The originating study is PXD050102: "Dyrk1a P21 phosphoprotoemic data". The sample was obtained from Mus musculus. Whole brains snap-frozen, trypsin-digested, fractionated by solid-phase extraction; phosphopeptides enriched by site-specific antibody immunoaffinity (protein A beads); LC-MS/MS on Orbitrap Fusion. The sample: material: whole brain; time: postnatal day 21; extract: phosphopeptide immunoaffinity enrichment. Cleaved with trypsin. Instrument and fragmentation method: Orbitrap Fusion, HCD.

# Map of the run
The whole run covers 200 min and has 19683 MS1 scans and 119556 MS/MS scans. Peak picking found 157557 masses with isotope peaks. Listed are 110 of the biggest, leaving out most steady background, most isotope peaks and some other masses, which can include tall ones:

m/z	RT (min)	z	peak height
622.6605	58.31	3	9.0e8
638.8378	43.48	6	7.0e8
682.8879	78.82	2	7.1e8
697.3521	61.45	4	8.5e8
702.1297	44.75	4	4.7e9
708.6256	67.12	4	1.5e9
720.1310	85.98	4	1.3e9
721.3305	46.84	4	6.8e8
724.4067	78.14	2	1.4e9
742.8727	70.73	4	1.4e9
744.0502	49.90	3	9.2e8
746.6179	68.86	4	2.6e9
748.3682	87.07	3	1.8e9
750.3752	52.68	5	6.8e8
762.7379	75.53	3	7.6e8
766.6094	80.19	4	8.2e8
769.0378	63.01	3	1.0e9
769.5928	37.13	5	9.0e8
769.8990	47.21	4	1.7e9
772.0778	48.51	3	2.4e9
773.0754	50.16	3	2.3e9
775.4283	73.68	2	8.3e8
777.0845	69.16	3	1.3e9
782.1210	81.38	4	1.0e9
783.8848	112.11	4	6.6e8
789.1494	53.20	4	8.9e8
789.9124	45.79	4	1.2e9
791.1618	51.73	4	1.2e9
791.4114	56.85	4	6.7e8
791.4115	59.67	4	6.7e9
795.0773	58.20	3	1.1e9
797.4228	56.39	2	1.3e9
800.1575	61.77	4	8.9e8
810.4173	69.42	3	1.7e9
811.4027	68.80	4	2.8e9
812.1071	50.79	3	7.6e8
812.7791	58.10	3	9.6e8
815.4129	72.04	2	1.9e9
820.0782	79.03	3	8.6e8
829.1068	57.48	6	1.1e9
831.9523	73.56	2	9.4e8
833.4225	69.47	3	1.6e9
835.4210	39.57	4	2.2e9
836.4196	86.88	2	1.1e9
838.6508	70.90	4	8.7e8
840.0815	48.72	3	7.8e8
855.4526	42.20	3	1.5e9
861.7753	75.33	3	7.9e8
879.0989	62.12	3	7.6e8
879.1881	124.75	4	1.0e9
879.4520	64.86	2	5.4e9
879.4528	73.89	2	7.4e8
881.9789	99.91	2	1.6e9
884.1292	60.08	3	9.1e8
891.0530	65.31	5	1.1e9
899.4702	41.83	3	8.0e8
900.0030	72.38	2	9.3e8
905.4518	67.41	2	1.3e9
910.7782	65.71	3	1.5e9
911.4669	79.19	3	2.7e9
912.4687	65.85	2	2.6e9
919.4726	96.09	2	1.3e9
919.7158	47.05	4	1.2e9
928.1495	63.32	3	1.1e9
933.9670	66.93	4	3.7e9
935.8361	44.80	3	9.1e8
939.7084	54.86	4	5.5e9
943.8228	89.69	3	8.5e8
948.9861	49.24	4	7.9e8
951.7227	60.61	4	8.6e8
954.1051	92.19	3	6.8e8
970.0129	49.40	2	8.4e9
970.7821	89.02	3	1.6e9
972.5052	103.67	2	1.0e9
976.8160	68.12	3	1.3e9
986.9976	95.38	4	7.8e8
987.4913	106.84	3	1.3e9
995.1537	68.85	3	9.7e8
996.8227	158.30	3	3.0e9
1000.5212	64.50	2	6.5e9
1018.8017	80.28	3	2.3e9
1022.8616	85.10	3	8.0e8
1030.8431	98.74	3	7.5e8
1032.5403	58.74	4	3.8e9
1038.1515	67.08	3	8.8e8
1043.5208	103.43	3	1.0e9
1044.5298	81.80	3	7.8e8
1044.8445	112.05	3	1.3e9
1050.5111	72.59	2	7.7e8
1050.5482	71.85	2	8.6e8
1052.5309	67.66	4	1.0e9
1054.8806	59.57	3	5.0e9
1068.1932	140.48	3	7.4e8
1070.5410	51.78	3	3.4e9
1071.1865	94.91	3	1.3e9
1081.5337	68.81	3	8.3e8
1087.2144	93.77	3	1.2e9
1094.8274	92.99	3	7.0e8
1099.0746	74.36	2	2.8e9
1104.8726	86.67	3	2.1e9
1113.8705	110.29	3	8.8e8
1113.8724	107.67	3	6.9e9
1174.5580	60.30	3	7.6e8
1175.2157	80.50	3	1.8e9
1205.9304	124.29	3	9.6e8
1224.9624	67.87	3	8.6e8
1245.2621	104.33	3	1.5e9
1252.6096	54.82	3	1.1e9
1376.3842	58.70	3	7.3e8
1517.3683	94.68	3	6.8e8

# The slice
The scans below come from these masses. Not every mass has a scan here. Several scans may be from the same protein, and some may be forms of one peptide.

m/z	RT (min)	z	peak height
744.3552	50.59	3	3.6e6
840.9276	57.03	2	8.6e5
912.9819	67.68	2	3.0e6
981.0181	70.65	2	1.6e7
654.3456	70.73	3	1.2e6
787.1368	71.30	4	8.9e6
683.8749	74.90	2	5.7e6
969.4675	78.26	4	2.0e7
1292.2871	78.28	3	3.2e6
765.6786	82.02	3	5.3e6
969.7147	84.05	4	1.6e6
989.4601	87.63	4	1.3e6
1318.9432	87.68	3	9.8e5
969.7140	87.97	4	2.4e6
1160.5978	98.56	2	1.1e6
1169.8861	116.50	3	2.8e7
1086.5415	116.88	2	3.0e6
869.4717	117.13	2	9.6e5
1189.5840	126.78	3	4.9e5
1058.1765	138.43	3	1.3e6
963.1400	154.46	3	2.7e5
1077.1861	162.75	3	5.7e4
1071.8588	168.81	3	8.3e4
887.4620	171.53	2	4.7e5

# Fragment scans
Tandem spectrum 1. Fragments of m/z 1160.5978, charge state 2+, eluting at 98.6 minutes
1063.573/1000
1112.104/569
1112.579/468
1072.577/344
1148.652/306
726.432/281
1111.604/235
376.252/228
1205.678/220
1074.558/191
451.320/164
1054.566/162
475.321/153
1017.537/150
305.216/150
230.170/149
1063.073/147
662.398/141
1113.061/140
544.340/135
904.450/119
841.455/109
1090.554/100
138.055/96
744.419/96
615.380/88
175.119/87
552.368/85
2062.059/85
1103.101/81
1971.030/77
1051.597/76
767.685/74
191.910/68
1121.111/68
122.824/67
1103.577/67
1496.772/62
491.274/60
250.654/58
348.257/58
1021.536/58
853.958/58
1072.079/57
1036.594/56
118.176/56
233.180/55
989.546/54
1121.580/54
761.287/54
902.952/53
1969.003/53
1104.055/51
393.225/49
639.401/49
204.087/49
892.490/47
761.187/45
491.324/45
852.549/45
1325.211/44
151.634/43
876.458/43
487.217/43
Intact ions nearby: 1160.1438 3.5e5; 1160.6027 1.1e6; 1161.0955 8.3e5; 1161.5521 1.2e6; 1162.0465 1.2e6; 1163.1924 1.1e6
Potential peptides:
- (tmtpro)-AVS(ph)AEC(cam)LGPPLDSSTK(tmtpro) [0.99]
Assignments:
* 451.320 = y1
* 552.368 = y2
* 639.401 = y3
* 726.432 = y4
* 841.455 = y5
* 1051.597 = y7
* 1148.652 = y8
* 1205.678 = y9
* 376.252 = b1
* 475.321 = b2
* 544.340 = b3-H3PO4
* 615.380 = b4-H3PO4
* 744.419 = b5-H3PO4
* 904.450 = b6-H3PO4
* 1017.537 = b7-H3PO4
* 1074.558 = b8-H3PO4
* 1496.772 = b12-H3PO4
* 348.257 = a1
* 1111.604 = prec-H3PO4++
* 305.216 = intact tag
* 1112.104 = prec-H3PO4++ iso1

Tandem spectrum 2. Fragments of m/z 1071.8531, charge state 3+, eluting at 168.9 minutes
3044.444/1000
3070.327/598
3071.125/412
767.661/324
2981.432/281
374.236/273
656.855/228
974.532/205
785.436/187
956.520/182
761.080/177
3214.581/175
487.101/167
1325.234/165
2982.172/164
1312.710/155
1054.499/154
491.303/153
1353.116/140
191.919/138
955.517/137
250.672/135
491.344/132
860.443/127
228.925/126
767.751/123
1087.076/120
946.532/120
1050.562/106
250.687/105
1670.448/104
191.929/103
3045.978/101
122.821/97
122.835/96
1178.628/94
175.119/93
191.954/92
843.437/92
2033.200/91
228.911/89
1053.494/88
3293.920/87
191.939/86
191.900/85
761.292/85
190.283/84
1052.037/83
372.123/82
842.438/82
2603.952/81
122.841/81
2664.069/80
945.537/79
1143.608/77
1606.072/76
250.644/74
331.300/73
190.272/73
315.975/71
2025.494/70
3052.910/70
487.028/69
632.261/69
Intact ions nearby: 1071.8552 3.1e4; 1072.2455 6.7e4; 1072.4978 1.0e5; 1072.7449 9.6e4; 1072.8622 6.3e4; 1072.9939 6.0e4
Potential peptides:
- (ac)-MESELEALAPRPAS(ph)PAEPPFQALVEAAGGR [0.60]
Assignments:
* 175.119 = y1
* 1312.710 = y13
* 656.855 = y13++
* 632.261 = b5
* 1050.562 = y21-H3PO4++
* 372.123 = b3-H2O

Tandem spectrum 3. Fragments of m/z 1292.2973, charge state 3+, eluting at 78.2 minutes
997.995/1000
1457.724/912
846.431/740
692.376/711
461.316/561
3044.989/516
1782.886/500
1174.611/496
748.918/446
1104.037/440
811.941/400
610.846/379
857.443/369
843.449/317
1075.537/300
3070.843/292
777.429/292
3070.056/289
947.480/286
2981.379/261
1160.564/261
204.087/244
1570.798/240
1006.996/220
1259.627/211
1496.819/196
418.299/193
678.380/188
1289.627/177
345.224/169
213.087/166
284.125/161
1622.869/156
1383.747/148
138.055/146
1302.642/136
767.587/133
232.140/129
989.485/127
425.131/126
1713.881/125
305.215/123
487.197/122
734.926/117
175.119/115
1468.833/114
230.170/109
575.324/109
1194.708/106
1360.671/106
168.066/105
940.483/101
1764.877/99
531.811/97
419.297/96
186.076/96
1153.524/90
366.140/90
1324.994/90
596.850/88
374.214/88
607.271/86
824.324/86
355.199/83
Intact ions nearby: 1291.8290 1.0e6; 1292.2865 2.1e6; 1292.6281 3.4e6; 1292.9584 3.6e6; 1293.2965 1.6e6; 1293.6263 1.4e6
Potential peptides:
- (tmtpro)-RPPGVHNSAYIGC(cam)PS(ph)DPDLPADVQTPSSTELGR [0.90]
Assignments:
* 175.119 = y1
* 232.140 = y2
* 345.224 = y3
* 846.431 = y8
* 947.480 = y9
* 1075.537 = y10
* 1174.611 = y11
* 1289.627 = y12
* 1360.671 = y13
* 1457.724 = y14
* 1570.798 = y15
* 1782.886 = y17
* 461.316 = b1
* 531.811 = b7++
* 610.846 = b9++
* 1383.747 = b10
* 692.376 = b10++
* 1496.819 = b11
* 748.918 = b11++
* 777.429 = b12++
* 1713.881 = b13
* 857.443 = b13++
* 1764.877 = y17-H2O
* 940.483 = b15-H3PO4++
* 997.995 = b16-H3PO4++
* 1104.037 = b18-H3PO4++
* 1468.833 = a11
* 1259.627 = prec-H3PO4+++
* 213.087 = DP internal
* 284.125 = PAD internal
* 305.215 = intact tag

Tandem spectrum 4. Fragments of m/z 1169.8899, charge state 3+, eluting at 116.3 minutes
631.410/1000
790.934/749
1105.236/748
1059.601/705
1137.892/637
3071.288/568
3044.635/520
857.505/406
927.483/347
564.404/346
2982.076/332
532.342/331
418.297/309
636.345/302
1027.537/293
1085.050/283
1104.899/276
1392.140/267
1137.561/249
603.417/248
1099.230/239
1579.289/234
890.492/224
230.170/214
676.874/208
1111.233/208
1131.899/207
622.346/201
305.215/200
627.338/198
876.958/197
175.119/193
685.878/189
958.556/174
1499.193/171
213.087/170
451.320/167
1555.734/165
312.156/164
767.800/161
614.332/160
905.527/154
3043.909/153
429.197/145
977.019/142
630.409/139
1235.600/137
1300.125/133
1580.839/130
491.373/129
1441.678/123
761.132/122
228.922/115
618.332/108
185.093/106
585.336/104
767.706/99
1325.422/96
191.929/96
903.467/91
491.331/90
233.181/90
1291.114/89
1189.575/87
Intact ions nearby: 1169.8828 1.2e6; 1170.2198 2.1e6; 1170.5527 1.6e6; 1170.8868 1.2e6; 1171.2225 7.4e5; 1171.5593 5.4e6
Potential peptides:
- (tmtpro)-LTS(ph)NQSQGSALDK(tmtpro)SDDS(ph)DSSLSEVLR [0.15]
- (tmtpro)-LTSNQS(ph)QGSALDK(tmtpro)SDDS(ph)DSSLSEVLR [0.10]
- (tmtpro)-LT(ph)SNQSQGSALDK(tmtpro)SDDS(ph)DSSLSEVLR [0.10]
- (tmtpro)-LTS(ph)NQS(ph)QGSALDK(tmtpro)SDDSDSSLSEVLR [0.05]
Localization is not certain.
Assignments (first sequence):
* 175.119 = y1
* 890.492 = y8
* 418.297 = b1
* 585.336 = y5-H2O
* 1189.575 = y11-H3PO4
* 305.215 = intact tag

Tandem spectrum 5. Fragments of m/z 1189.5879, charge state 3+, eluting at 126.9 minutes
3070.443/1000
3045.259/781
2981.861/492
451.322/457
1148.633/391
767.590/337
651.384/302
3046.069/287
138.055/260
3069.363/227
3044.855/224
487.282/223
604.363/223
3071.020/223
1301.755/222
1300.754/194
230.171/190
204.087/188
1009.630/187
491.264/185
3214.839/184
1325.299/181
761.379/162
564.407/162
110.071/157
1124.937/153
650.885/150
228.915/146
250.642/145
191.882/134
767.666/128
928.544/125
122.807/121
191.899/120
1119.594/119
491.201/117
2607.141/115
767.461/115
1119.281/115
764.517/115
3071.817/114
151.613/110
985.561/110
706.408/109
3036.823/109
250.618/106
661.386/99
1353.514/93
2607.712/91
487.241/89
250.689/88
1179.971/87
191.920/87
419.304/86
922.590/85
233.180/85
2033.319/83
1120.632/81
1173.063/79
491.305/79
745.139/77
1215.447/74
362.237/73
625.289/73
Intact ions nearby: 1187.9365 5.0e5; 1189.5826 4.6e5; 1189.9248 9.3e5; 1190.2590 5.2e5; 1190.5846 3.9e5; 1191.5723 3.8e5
Potential peptides:
- (tmtpro)-GLQ(deam)GPGLGY(ph)PT(ph)SSTEDLQPGHSSASLIK(tmtpro) [0.90]
Assignments:
* 451.322 = y1
* 564.407 = y2
* 764.517 = y4
* 922.590 = y6
* 1009.630 = y7
* 1300.754 = y10
* 650.885 = y10++
* 362.237 = b1
* 604.363 = b3
* 661.386 = b4
* 928.544 = b7
* 985.561 = b8
* 706.408 = y11-NH3++
* 110.071 = immonium H
* 1301.755 = y10 iso1

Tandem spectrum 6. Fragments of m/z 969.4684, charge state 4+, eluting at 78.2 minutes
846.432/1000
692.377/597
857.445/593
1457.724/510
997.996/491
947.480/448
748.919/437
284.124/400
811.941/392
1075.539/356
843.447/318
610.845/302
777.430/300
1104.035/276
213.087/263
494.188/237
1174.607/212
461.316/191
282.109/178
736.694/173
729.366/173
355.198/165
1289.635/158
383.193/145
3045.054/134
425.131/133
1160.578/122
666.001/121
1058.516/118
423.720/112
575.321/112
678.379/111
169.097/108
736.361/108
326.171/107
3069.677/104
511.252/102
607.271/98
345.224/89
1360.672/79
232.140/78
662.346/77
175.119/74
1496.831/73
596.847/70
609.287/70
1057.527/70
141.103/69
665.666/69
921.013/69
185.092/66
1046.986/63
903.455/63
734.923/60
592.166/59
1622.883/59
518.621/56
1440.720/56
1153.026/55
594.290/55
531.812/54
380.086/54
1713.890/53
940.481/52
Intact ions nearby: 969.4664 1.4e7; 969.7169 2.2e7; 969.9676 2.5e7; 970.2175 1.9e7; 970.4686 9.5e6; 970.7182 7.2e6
The same neutral mass as scan 3, at another charge and at about the same time. Shared peaks include scan 3's y3, y8, y9, y10, y11, y12, y13 and y14.
Potential peptides:
- (tmtpro)-RPPGVHNSAYIGC(cam)PS(ph)DPDLPADVQTPSSTELGR [0.99]
Assignments:
* 175.119 = y1
* 232.140 = y2
* 345.224 = y3
* 575.321 = y5
* 662.346 = y6
* 846.432 = y8
* 423.720 = y8++
* 947.480 = y9
* 1075.539 = y10
* 1174.607 = y11
* 1289.635 = y12
* 1360.672 = y13
* 1457.724 = y14
* 729.366 = y14++
* 461.316 = b1
* 531.812 = b7++
* 610.845 = b9++
* 692.377 = b10++
* 1496.831 = b11
* 748.919 = b11++
* 777.430 = b12++
* 518.621 = b12+++
* 1713.890 = b13
* 857.445 = b13++
* 1046.986 = b16++
* 1153.026 = b18++
* 1057.527 = y10-H2O
* 1058.516 = y10-NH3
* 940.481 = b15-H3PO4++
* 997.996 = b16-H3PO4++
* 1104.035 = b18-H3PO4++
* 1160.578 = b19-H3PO4++
* 141.103 = PA-CO internal
* 169.097 = PA internal
* 185.092 = PS internal
* 213.087 = DP internal
* 284.124 = PAD internal
* 326.171 = PDL internal
* 380.086 = PS(ph)D internal
* 383.193 = PADV internal
* 511.252 = PADVQ internal
* 592.166 = PS(ph)DPD internal
* 609.287 = PDLPAD internal

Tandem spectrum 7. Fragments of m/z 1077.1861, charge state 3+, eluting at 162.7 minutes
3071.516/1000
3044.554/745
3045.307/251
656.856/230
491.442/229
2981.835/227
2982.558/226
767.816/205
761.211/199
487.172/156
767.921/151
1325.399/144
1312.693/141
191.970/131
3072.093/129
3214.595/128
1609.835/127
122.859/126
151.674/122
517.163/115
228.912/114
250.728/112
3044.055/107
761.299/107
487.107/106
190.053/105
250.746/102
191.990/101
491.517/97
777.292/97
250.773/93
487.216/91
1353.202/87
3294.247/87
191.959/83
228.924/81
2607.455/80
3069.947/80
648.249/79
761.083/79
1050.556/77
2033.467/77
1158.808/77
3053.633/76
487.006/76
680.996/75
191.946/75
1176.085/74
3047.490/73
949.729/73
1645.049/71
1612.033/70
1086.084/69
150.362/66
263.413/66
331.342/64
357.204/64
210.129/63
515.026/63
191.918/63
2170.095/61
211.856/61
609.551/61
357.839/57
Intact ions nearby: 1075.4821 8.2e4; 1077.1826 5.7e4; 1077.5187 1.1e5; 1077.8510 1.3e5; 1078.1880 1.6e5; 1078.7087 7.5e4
Potential peptides:
- (ac)-M(ox)ESELEALAPRPAS(ph)PAEPPFQALVEAAGGR [0.60]
Assignments:
* 1312.693 = y13
* 656.856 = y13++
* 1609.835 = y16
* 190.053 = b1
* 648.249 = b5
* 777.292 = b6
* 1050.556 = y21-H3PO4++
* 1086.084 = y22-H3PO4++
* 517.163 = b4-H2O

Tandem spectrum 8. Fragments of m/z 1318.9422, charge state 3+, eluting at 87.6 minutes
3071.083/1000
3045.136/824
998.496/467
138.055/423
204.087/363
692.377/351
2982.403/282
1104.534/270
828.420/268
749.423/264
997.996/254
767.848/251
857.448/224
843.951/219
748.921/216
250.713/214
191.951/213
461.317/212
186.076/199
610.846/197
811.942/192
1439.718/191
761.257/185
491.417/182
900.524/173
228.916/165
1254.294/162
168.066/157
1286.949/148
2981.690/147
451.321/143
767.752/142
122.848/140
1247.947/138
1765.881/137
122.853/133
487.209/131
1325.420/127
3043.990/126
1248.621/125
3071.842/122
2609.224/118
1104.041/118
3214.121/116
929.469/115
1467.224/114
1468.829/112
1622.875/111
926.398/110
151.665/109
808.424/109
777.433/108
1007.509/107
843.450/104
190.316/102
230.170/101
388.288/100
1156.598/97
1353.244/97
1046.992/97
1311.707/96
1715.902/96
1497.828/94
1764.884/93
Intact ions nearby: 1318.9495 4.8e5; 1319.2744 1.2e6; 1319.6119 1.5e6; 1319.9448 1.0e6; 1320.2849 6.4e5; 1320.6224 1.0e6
Potential peptides:
- (tmtpro)-RPPGVHNSAYIGC(cam)PS(ph)DPDLPADVQTPSS(ph)TELGR [0.40]
- (tmtpro)-RPPGVHNSAYIGC(cam)PS(ph)DPDLPADVQTPSST(ph)ELGR [0.25]
- (tmtpro)-RPPGVHNSAYIGC(cam)PS(ph)DPDLPADVQTPS(ph)STELGR [0.25]
Localization is not certain.
Assignments (first sequence):
* 926.398 = y8
* 461.317 = b1
* 610.846 = b9++
* 692.377 = b10++
* 748.921 = b11++
* 777.433 = b12++
* 857.448 = b13++
* 1046.992 = b16++
* 828.420 = y8-H3PO4
* 929.469 = y9-H3PO4
* 1156.598 = y11-H3PO4
* 1439.718 = y14-H3PO4
* 1764.884 = y17-H3PO4
* 997.996 = b16-H3PO4++
* 1104.041 = b18-H3PO4++
* 749.423 = b11++ iso1
* 998.496 = b16-H3PO4++ iso1
* 1104.534 = b18-H3PO4++ iso1
* 1765.881 = y17-H3PO4 iso1

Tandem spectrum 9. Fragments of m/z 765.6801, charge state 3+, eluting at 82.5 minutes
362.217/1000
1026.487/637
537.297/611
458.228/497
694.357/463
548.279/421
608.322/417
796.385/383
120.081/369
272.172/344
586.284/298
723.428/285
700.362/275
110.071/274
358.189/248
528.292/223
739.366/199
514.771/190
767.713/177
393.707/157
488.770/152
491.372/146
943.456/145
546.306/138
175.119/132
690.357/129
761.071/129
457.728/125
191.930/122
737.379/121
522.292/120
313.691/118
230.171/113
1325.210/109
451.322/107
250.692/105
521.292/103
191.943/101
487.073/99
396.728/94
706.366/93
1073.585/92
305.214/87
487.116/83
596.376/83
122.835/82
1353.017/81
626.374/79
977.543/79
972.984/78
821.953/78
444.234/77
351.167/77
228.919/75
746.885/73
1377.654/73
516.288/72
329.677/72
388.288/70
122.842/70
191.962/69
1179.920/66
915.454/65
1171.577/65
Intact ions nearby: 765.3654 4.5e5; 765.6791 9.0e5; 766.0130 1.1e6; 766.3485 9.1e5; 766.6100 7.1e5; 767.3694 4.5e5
Potential peptides:
- (tmtpro)-STDMGFT(ph)PPSS(ph)PPTRPR [0.98]
Assignments:
* 175.119 = y1
* 272.172 = y2
* 626.374 = y5
* 313.691 = y5++
* 723.428 = y6
* 362.217 = y6++
* 586.284 = y10++
* 608.322 = b3
* 739.366 = b4
* 796.385 = b5
* 943.456 = b6
* 396.728 = y7-H3PO4++
* 488.770 = y9-H3PO4++
* 1073.585 = y10-H3PO4
* 537.297 = y10-H3PO4++
* 1026.487 = b7-H3PO4
* 915.454 = a6
* 120.081 = immonium F
* 305.214 = intact tag

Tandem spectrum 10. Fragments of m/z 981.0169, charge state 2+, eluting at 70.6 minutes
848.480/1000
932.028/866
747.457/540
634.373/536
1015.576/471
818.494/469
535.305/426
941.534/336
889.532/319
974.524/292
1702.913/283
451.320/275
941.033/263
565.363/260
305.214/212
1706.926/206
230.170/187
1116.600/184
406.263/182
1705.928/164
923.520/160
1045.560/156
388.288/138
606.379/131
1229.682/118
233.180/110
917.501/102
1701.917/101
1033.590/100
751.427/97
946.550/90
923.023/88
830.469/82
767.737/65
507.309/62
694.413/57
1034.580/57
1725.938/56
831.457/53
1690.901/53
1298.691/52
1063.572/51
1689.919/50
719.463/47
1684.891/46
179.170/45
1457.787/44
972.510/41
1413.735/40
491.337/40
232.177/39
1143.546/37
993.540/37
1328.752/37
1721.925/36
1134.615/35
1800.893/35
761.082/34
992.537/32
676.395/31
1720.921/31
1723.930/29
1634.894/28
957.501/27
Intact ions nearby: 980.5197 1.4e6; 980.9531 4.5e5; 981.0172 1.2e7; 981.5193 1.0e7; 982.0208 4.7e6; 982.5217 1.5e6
Potential peptides:
- (tmtpro)-TEVLAAGS(ph)PGENK(tmtpro) [0.99]
Assignments:
* 451.320 = y1
* 565.363 = y2
* 694.413 = y3
* 751.427 = y4
* 848.480 = y5
* 1143.546 = y8
* 406.263 = b1
* 535.305 = b2
* 634.373 = b3
* 747.457 = b4
* 818.494 = b5
* 889.532 = b6
* 946.550 = b7
* 676.395 = y3-H2O
* 830.469 = y5-H2O
* 831.457 = y5-NH3
* 917.501 = y6-H3PO4
* 974.524 = y7-H3PO4
* 1045.560 = y8-H3PO4
* 1116.600 = y9-H3PO4
* 1229.682 = y10-H3PO4
* 1328.752 = y11-H3PO4
* 1457.787 = y12-H3PO4
* 1015.576 = b8-H3PO4
* 1298.691 = b11-H3PO4
* 507.309 = a2
* 606.379 = a3
* 719.463 = a4
* 932.028 = prec-H3PO4++
* 972.510 = prec-NH3++
* 305.214 = intact tag

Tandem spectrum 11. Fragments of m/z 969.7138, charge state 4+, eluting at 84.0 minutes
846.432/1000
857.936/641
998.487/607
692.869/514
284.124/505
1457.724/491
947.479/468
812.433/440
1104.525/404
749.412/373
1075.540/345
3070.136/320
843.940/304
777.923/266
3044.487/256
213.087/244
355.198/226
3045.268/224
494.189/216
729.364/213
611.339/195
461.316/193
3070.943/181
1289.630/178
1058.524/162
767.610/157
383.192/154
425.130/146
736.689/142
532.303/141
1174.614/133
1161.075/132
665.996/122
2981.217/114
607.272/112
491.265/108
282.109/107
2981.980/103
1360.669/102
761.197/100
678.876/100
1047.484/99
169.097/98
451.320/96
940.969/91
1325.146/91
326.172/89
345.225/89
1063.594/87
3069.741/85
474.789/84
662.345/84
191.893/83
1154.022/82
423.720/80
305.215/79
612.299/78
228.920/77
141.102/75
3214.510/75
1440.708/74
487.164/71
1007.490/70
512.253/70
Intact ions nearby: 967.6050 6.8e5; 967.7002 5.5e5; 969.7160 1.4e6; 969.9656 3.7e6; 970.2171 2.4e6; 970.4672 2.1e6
Against scan 3, the neutral mass is about 0.96 Da heavier. Shared peaks include scan 3's y3, y8, y9, y10, y11, y12, y13 and y14. Shifted by that mass, divided by the ion's charge: that scan's b9++ to 611.339, b10++ to 692.869, b11++ to 749.412, b12++ to 777.923, b13++ to 857.936.
Potential peptides:
- (tmtpro)-RPPGVHN(deam)SAYIGC(cam)PS(ph)DPDLPADVQTPSSTELGR [0.90]
Assignments:
* 345.225 = y3
* 662.345 = y6
* 846.432 = y8
* 423.720 = y8++
* 947.479 = y9
* 1075.540 = y10
* 1174.614 = y11
* 1289.630 = y12
* 1360.669 = y13
* 1457.724 = y14
* 729.364 = y14++
* 461.316 = b1
* 474.789 = b6++
* 1063.594 = b7
* 532.303 = b7++
* 611.339 = b9++
* 692.869 = b10++
* 749.412 = b11++
* 777.923 = b12++
* 857.936 = b13++
* 1047.484 = b16++
* 3214.510 = b27
* 1440.708 = y14-NH3
* 940.969 = b15-H3PO4++
* 998.487 = b16-H3PO4++
* 1104.525 = b18-H3PO4++
* 1161.075 = b19-H3PO4++
* 141.102 = PA-CO internal
* 169.097 = PA internal
* 213.087 = DP internal
* 284.124 = PAD internal
* 326.172 = PDL internal
* 383.192 = PADV internal
* 612.299 = PADVQT internal
* 305.215 = intact tag

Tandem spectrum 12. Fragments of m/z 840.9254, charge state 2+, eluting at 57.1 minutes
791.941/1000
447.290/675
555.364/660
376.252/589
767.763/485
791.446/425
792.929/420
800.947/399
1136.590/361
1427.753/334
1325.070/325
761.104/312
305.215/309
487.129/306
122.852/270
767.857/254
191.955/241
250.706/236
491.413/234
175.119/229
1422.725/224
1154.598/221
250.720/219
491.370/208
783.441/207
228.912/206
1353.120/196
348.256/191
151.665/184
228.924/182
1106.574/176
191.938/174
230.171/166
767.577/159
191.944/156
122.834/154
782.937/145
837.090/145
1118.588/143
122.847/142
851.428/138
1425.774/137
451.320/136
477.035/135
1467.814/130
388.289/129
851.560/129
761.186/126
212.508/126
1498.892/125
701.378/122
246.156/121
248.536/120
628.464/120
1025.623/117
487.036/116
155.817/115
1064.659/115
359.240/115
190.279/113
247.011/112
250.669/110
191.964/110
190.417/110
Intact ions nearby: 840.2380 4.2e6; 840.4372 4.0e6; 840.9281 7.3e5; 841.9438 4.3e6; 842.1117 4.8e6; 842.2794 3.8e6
Potential peptides:
- (tmtpro)-AAPPAC(cam)SS(ph)PVLAR [0.80]
- (tmtpro)-AAPPAC(cam)S(ph)SPVLAR [0.15]
Localization is not certain.
Assignments (first sequence):
* 175.119 = y1
* 246.156 = y2
* 359.240 = y3
* 555.364 = y5
* 376.252 = b1
* 447.290 = b2
* 1136.590 = y11-H3PO4
* 348.256 = a1
* 791.941 = prec-H3PO4++
* 305.215 = intact tag

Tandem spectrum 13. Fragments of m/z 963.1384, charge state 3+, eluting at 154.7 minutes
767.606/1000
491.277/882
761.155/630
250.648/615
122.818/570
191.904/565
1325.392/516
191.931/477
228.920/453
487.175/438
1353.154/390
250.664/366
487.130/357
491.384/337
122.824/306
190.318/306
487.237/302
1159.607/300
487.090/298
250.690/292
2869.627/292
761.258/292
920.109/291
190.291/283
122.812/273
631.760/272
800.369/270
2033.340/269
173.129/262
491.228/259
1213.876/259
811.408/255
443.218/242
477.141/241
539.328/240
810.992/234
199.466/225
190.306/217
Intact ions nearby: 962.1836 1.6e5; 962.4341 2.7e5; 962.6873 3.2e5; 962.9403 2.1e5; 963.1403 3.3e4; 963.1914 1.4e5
Potential peptides: not identified

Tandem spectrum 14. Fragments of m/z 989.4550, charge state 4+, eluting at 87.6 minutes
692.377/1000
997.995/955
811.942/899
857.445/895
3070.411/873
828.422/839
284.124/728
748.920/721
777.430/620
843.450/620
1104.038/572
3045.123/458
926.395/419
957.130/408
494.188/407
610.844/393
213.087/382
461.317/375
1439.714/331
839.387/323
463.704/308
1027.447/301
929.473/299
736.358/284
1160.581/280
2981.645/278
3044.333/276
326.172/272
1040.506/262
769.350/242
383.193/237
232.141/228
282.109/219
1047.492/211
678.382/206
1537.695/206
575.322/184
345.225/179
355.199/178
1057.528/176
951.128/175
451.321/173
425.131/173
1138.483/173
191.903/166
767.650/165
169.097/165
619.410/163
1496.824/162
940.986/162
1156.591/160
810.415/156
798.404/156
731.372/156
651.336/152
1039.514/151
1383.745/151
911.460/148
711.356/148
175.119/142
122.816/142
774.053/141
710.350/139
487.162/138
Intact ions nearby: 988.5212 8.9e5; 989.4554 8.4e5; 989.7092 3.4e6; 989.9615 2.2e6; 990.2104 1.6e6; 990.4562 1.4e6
Compared with scan 3, this peptide measures about 79.92 Da heavier. Recurring here: that scan's b10++, b11, b11++, b12++, b13++, y1, y2 and y3.
Potential peptides:
- (tmtpro)-RPPGVHNSAYIGC(cam)PS(ph)DPDLPADVQTPSS(ph)TELGR [0.60]
- (tmtpro)-RPPGVHNSAYIGC(cam)PS(ph)DPDLPADVQTPSST(ph)ELGR [0.30]
- (tmtpro)-RPPGVHNSAYIGC(cam)PS(ph)DPDLPADVQTPS(ph)STELGR [0.10]
Localization is not certain.
Assignments (first sequence):
* 175.119 = y1
* 232.141 = y2
* 345.225 = y3
* 926.395 = y8
* 463.704 = y8++
* 1027.447 = y9
* 1537.695 = y14
* 769.350 = y14++
* 461.317 = b1
* 610.844 = b9++
* 1383.745 = b10
* 692.377 = b10++
* 1496.824 = b11
* 748.920 = b11++
* 777.430 = b12++
* 857.445 = b13++
* 731.372 = y7-H3PO4
* 828.422 = y8-H3PO4
* 929.473 = y9-H3PO4
* 1057.528 = y10-H3PO4
* 1138.483 = y10-NH3
* 1156.591 = y11-H3PO4
* 1439.714 = y14-H3PO4
* 997.995 = b16-H3PO4++
* 1104.038 = b18-H3PO4++
* 1160.581 = b19-H3PO4++
* 169.097 = PA internal
* 213.087 = DP internal
* 284.124 = PAD internal
* 326.172 = PDL internal
* 383.193 = PADV internal

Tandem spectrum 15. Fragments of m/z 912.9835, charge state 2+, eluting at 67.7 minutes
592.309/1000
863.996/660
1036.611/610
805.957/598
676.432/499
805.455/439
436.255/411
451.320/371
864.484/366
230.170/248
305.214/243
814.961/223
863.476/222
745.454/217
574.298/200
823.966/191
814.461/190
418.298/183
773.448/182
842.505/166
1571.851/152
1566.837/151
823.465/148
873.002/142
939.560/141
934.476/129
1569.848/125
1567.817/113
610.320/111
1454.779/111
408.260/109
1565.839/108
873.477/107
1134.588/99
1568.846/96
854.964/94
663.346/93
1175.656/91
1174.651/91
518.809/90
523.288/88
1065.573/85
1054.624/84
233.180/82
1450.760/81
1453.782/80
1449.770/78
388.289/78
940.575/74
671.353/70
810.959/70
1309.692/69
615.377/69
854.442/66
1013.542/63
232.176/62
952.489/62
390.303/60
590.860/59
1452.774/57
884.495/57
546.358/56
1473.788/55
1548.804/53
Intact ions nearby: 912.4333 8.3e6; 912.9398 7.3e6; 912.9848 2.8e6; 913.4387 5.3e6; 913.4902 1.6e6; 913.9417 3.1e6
Potential peptides:
- (tmtpro)-IQS(ph)VETSASSK(tmtpro) [0.90]
Assignments:
* 451.320 = y1
* 884.495 = y6
* 1013.542 = y7
* 418.298 = b1
* 546.358 = b2
* 1309.692 = y10-H3PO4
* 615.377 = b3-H3PO4
* 390.303 = a1
* 863.996 = prec-H3PO4++
* 305.214 = intact tag

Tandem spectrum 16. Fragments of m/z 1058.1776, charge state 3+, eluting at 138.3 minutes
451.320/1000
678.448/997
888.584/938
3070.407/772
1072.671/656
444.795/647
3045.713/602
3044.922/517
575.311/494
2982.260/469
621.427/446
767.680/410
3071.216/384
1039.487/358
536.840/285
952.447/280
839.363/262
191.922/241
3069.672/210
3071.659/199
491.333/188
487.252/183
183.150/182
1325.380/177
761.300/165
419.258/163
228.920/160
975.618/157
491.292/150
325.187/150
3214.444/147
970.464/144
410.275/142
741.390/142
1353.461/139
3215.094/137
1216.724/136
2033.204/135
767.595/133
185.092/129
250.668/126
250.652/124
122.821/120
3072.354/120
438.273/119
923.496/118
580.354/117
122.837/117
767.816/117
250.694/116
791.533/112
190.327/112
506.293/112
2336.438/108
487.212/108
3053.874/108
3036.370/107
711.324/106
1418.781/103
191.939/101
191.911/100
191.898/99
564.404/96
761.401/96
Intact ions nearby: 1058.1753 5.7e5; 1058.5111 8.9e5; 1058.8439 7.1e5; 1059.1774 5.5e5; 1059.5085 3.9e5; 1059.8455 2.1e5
Potential peptides:
- (tmtpro)-NSS(ph)PSIS(ph)PNTSFASDGSPSPLGGIK(tmtpro) [0.85]
- (tmtpro)-NSS(ph)PS(ph)ISPNTSFASDGSPSPLGGIK(tmtpro) [0.10]
Localization is not certain.
Assignments (first sequence):
* 451.320 = y1
* 564.404 = y2
* 621.427 = y3
* 678.448 = y4
* 791.533 = y5
* 888.584 = y6
* 444.795 = y6++
* 975.618 = y7
* 1072.671 = y8
* 536.840 = y8++
* 580.354 = y9++
* 1216.724 = y10
* 1418.781 = y12
* 419.258 = b1
* 506.293 = b2
* 970.464 = b6
* 575.311 = b3-H3PO4
* 839.363 = b5-H2O
* 952.447 = b6-H2O
* 1039.487 = b7-H3PO4
* 185.092 = PS internal
* 325.187 = PLGG internal
* 438.273 = PLGGI internal

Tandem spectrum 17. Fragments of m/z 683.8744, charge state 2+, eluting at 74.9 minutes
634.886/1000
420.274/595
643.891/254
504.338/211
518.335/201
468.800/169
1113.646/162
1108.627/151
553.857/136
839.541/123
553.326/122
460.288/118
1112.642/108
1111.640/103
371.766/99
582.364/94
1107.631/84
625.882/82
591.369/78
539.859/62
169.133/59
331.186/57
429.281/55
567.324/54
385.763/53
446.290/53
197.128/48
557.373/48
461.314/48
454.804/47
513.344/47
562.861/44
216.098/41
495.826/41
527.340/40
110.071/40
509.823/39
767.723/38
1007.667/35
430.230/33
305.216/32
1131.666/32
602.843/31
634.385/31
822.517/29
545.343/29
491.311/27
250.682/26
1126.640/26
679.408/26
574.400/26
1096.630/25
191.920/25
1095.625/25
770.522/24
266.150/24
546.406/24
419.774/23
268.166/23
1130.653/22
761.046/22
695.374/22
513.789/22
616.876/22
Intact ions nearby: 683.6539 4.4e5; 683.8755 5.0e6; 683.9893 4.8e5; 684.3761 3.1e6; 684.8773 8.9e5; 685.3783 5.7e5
Potential peptides:
- (tmtpro)-RLPVS(ph)PVAGS [0.99]
Assignments:
* 430.230 = y5
* 461.314 = b1
* 574.400 = b2
* 770.522 = b4
* 567.324 = b7++
* 602.843 = b8++
* 216.098 = y3-H2O
* 695.374 = y8-H3PO4
* 557.373 = b2-NH3
* 839.541 = b5-H3PO4
* 420.274 = b5-H3PO4++
* 468.800 = b6-H3PO4++
* 518.335 = b7-H3PO4++
* 553.857 = b8-H3PO4++
* 582.364 = b9-H3PO4++
* 546.406 = a2
* 634.886 = prec-H3PO4++
* 169.133 = PV-CO internal
* 197.128 = PV internal
* 268.166 = PVA internal
* 305.216 = intact tag

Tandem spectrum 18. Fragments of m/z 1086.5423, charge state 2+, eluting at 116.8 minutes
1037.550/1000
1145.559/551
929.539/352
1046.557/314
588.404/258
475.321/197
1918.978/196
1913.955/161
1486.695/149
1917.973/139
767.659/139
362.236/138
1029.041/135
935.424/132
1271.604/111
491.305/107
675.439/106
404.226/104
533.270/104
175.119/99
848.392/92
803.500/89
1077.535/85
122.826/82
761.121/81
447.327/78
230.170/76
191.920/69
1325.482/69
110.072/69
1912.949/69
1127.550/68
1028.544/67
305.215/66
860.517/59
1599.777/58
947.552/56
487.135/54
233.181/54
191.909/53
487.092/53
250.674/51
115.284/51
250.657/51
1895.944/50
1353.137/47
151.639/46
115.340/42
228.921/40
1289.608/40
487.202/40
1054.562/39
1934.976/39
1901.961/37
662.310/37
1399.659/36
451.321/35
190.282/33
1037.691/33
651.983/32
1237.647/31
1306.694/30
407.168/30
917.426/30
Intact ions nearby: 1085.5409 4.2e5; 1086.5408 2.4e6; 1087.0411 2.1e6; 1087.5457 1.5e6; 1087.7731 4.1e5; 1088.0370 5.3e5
Potential peptides:
- (tmtpro)-GLLSQGS(ph)PLSWEETQR [0.99]
Assignments:
* 175.119 = y1
* 404.226 = y3
* 533.270 = y4
* 662.310 = y5
* 848.392 = y6
* 935.424 = y7
* 1145.559 = y9
* 362.236 = b1
* 475.321 = b2
* 588.404 = b3
* 675.439 = b4
* 803.500 = b5
* 860.517 = b6
* 1237.647 = b9
* 1127.550 = y9-H2O
* 1271.604 = y11-H3PO4
* 1399.659 = y12-H3PO4
* 1486.695 = y13-H3PO4
* 1599.777 = y14-H3PO4
* 929.539 = b7-H3PO4
* 447.327 = a2
* 1037.550 = prec-H3PO4++
* 1077.535 = prec-H2O++
* 305.215 = intact tag

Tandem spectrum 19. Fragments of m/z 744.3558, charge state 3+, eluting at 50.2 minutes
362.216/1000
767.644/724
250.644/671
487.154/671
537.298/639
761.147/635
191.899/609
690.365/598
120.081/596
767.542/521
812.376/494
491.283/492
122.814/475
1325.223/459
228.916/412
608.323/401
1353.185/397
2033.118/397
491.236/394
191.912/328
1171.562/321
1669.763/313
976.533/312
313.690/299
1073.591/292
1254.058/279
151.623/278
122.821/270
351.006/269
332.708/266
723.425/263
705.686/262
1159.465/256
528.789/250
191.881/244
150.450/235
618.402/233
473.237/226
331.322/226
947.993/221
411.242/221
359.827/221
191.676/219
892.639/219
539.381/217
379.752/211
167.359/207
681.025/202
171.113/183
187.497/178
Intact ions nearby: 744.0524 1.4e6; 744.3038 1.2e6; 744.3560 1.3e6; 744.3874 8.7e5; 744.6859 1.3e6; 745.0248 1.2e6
Compared with scan 9, this peptide measures about 63.97 Da lighter. Shared peaks include scan 9's b3, y5++, y6 and y6++.
Potential peptides:
- (tmtpro)-STDM(ox)GFTPPSS(ph)PPTRPR [0.80]
- (tmtpro)-STDM(ox)GFTPPS(ph)SPPTRPR [0.10]
Localization is not certain.
Assignments (first sequence):
* 313.690 = y5++
* 723.425 = y6
* 362.216 = y6++
* 1171.562 = y10
* 608.323 = b3
* 812.376 = b5
* 411.242 = y3-NH3
* 976.533 = y9-H3PO4
* 1073.591 = y10-H3PO4
* 537.298 = y10-H3PO4++
* 120.081 = immonium F

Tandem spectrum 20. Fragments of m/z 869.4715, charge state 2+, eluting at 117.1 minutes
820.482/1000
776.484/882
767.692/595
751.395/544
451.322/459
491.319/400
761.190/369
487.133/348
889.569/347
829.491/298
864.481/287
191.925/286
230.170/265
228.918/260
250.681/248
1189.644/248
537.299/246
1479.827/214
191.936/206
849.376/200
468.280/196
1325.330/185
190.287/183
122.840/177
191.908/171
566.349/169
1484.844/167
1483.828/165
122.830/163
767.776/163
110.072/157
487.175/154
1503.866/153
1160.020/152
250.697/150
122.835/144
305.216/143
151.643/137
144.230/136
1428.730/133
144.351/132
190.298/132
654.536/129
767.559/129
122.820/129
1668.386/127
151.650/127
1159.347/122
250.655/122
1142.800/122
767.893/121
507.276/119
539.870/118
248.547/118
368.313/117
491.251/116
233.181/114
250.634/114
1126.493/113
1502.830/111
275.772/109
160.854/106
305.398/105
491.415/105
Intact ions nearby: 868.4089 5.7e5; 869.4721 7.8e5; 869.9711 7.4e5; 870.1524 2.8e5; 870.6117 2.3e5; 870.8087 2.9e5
Potential peptides:
- (tmtpro)-YS(ph)VDIPLDK(tmtpro) [0.99]
Assignments:
* 451.322 = y1
* 566.349 = y2
* 776.484 = y4
* 889.569 = y5
* 468.280 = b1
* 849.376 = b4
* 537.299 = b2-H3PO4
* 751.395 = b4-H3PO4
* 864.481 = b5-H3PO4
* 1189.644 = b8-H3PO4
* 820.482 = prec-H3PO4++
* 305.216 = intact tag

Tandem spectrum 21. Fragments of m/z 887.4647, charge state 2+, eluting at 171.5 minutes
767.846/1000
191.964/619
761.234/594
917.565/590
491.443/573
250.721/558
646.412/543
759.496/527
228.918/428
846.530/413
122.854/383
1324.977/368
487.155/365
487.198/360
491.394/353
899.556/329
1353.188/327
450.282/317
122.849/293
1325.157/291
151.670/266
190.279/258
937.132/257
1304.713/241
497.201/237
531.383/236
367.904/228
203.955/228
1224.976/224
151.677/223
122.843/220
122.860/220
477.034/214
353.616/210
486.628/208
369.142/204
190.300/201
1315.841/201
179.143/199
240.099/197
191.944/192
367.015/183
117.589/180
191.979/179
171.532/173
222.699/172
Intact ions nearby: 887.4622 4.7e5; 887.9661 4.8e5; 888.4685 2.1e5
Potential peptides:
- (tmtpro)-LLDISASS(ph)TEQIL [0.50]
- (tmtpro)-LLDISASST(ph)EQIL [0.20]
- (tmtpro)-LLDISAS(ph)STEQIL [0.15]
Localization is not certain.
Assignments (first sequence):
* 531.383 = b2
* 646.412 = b3
* 759.496 = b4
* 846.530 = b5
* 917.565 = b6
* 899.556 = b6-H2O

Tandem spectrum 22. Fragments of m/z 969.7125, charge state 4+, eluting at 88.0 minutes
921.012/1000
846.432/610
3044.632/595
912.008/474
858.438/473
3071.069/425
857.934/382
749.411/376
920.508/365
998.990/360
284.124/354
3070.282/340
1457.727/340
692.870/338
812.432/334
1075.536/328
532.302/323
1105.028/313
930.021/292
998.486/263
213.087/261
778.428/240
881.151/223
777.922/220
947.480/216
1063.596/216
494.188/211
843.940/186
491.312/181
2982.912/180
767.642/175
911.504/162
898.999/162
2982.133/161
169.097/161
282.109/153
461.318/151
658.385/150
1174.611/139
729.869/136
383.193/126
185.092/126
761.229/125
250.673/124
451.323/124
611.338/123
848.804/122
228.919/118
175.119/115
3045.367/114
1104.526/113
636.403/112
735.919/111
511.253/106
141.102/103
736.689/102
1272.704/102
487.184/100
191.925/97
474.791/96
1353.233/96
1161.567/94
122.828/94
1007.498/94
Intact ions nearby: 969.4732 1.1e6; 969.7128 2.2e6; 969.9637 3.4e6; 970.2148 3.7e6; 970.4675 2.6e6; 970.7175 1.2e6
The same precursor as scan 11, but 4 min later. A modification may sit on another residue here, which would move the fragments between the two sites. Shared peaks include that scan's b6++, b7, b7++, y8, y9, y10, y11 and y14.
Potential peptides:
- (tmtpro)-RPPGVHN(deam)S(ph)AYIGC(cam)PSDPDLPADVQTPSSTELGR [0.90]
Assignments:
* 175.119 = y1
* 846.432 = y8
* 947.480 = y9
* 1075.536 = y10
* 1174.611 = y11
* 1457.727 = y14
* 461.318 = b1
* 474.791 = b6++
* 1063.596 = b7
* 532.302 = b7++
* 998.486 = b16-H3PO4++
* 1104.526 = b18-H3PO4++
* 998.990 = b16-H3PO4++ iso1

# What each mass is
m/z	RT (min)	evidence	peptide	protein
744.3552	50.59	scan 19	(tmtpro)-STDM(ox)GFTPPSS(ph)PPTRPR (site uncertain)	Kif21b
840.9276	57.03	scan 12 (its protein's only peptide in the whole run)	(tmtpro)-AAPPAC(cam)SS(ph)PVLAR (site uncertain)	Znf518a (rests on one peptide)
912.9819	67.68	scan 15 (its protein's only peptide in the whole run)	(tmtpro)-IQS(ph)VETSASSK(tmtpro)	Nexmif (rests on one peptide)
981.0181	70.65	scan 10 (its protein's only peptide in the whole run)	(tmtpro)-TEVLAAGS(ph)PGENK(tmtpro)	Cnnm2 (rests on one peptide)
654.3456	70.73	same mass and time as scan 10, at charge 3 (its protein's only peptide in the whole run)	(tmtpro)-TEVLAAGS(ph)PGENK(tmtpro)	Cnnm2 (rests on one peptide)
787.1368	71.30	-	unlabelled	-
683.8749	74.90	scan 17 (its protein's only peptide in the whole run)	(tmtpro)-RLPVS(ph)PVAGS	Rrp9 (rests on one peptide)
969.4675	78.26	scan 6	(tmtpro)-RPPGVHNSAYIGC(cam)PS(ph)DPDLPADVQTPSSTELGR	Kiaa1549
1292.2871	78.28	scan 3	(tmtpro)-RPPGVHNSAYIGC(cam)PS(ph)DPDLPADVQTPSSTELGR	Kiaa1549
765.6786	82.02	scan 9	(tmtpro)-STDMGFT(ph)PPSS(ph)PPTRPR	Kif21b
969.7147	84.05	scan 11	(tmtpro)-RPPGVHN(deam)SAYIGC(cam)PS(ph)DPDLPADVQTPSSTELGR	Kiaa1549
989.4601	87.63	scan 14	(tmtpro)-RPPGVHNSAYIGC(cam)PS(ph)DPDLPADVQTPSS(ph)TELGR (site uncertain)	Kiaa1549
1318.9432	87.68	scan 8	(tmtpro)-RPPGVHNSAYIGC(cam)PS(ph)DPDLPADVQTPSS(ph)TELGR (site uncertain)	Kiaa1549
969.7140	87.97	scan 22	(tmtpro)-RPPGVHN(deam)S(ph)AYIGC(cam)PSDPDLPADVQTPSSTELGR	Kiaa1549
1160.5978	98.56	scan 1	(tmtpro)-AVS(ph)AEC(cam)LGPPLDSSTK(tmtpro)	Kif21b
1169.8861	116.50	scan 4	(tmtpro)-LTS(ph)NQSQGSALDK(tmtpro)SDDS(ph)DSSLSEVLR (only a guess)	Kif21b, if the peptide is right
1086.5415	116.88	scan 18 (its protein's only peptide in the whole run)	(tmtpro)-GLLSQGS(ph)PLSWEETQR	Gclc (rests on one peptide)
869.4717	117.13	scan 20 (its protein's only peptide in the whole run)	(tmtpro)-YS(ph)VDIPLDK(tmtpro)	Rpl27 (rests on one peptide)
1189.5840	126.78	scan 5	(tmtpro)-GLQ(deam)GPGLGY(ph)PT(ph)SSTEDLQPGHSSASLIK(tmtpro)	Kiaa1549
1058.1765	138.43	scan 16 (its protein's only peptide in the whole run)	(tmtpro)-NSS(ph)PSIS(ph)PNTSFASDGSPSPLGGIK(tmtpro) (site uncertain)	Xrn2 (rests on one peptide)
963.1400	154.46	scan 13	unlabelled	-
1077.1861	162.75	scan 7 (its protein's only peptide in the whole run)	(ac)-M(ox)ESELEALAPRPAS(ph)PAEPPFQALVEAAGGR (uncertain)	Uncharacterized protein C2orf72 homolog (Q9CYS6), if the peptide is right (rests on one peptide)
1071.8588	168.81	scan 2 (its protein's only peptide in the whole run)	(ac)-MESELEALAPRPAS(ph)PAEPPFQALVEAAGGR (uncertain)	Uncharacterized protein C2orf72 homolog (Q9CYS6), if the peptide is right (rests on one peptide)
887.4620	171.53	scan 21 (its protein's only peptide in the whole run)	(tmtpro)-LLDISASS(ph)TEQIL (site uncertain)	Timm44 (rests on one peptide)

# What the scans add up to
- Scans 1, 9 and 19: 2 peptides of Kinesin-like protein KIF21B (Kif21b, Q9QXL1). These scans cover residues 1148-1163 and 1233-1249 of its 1668 residues. Scan 4 may belong here too.
- Scans 3, 5, 6, 8, 11, 14 and 22: 2 peptides of UPF0606 protein KIAA1549 (Kiaa1549, Q68FD9). These scans cover residues 1619-1651 and 1892-1919 of its 1940 residues.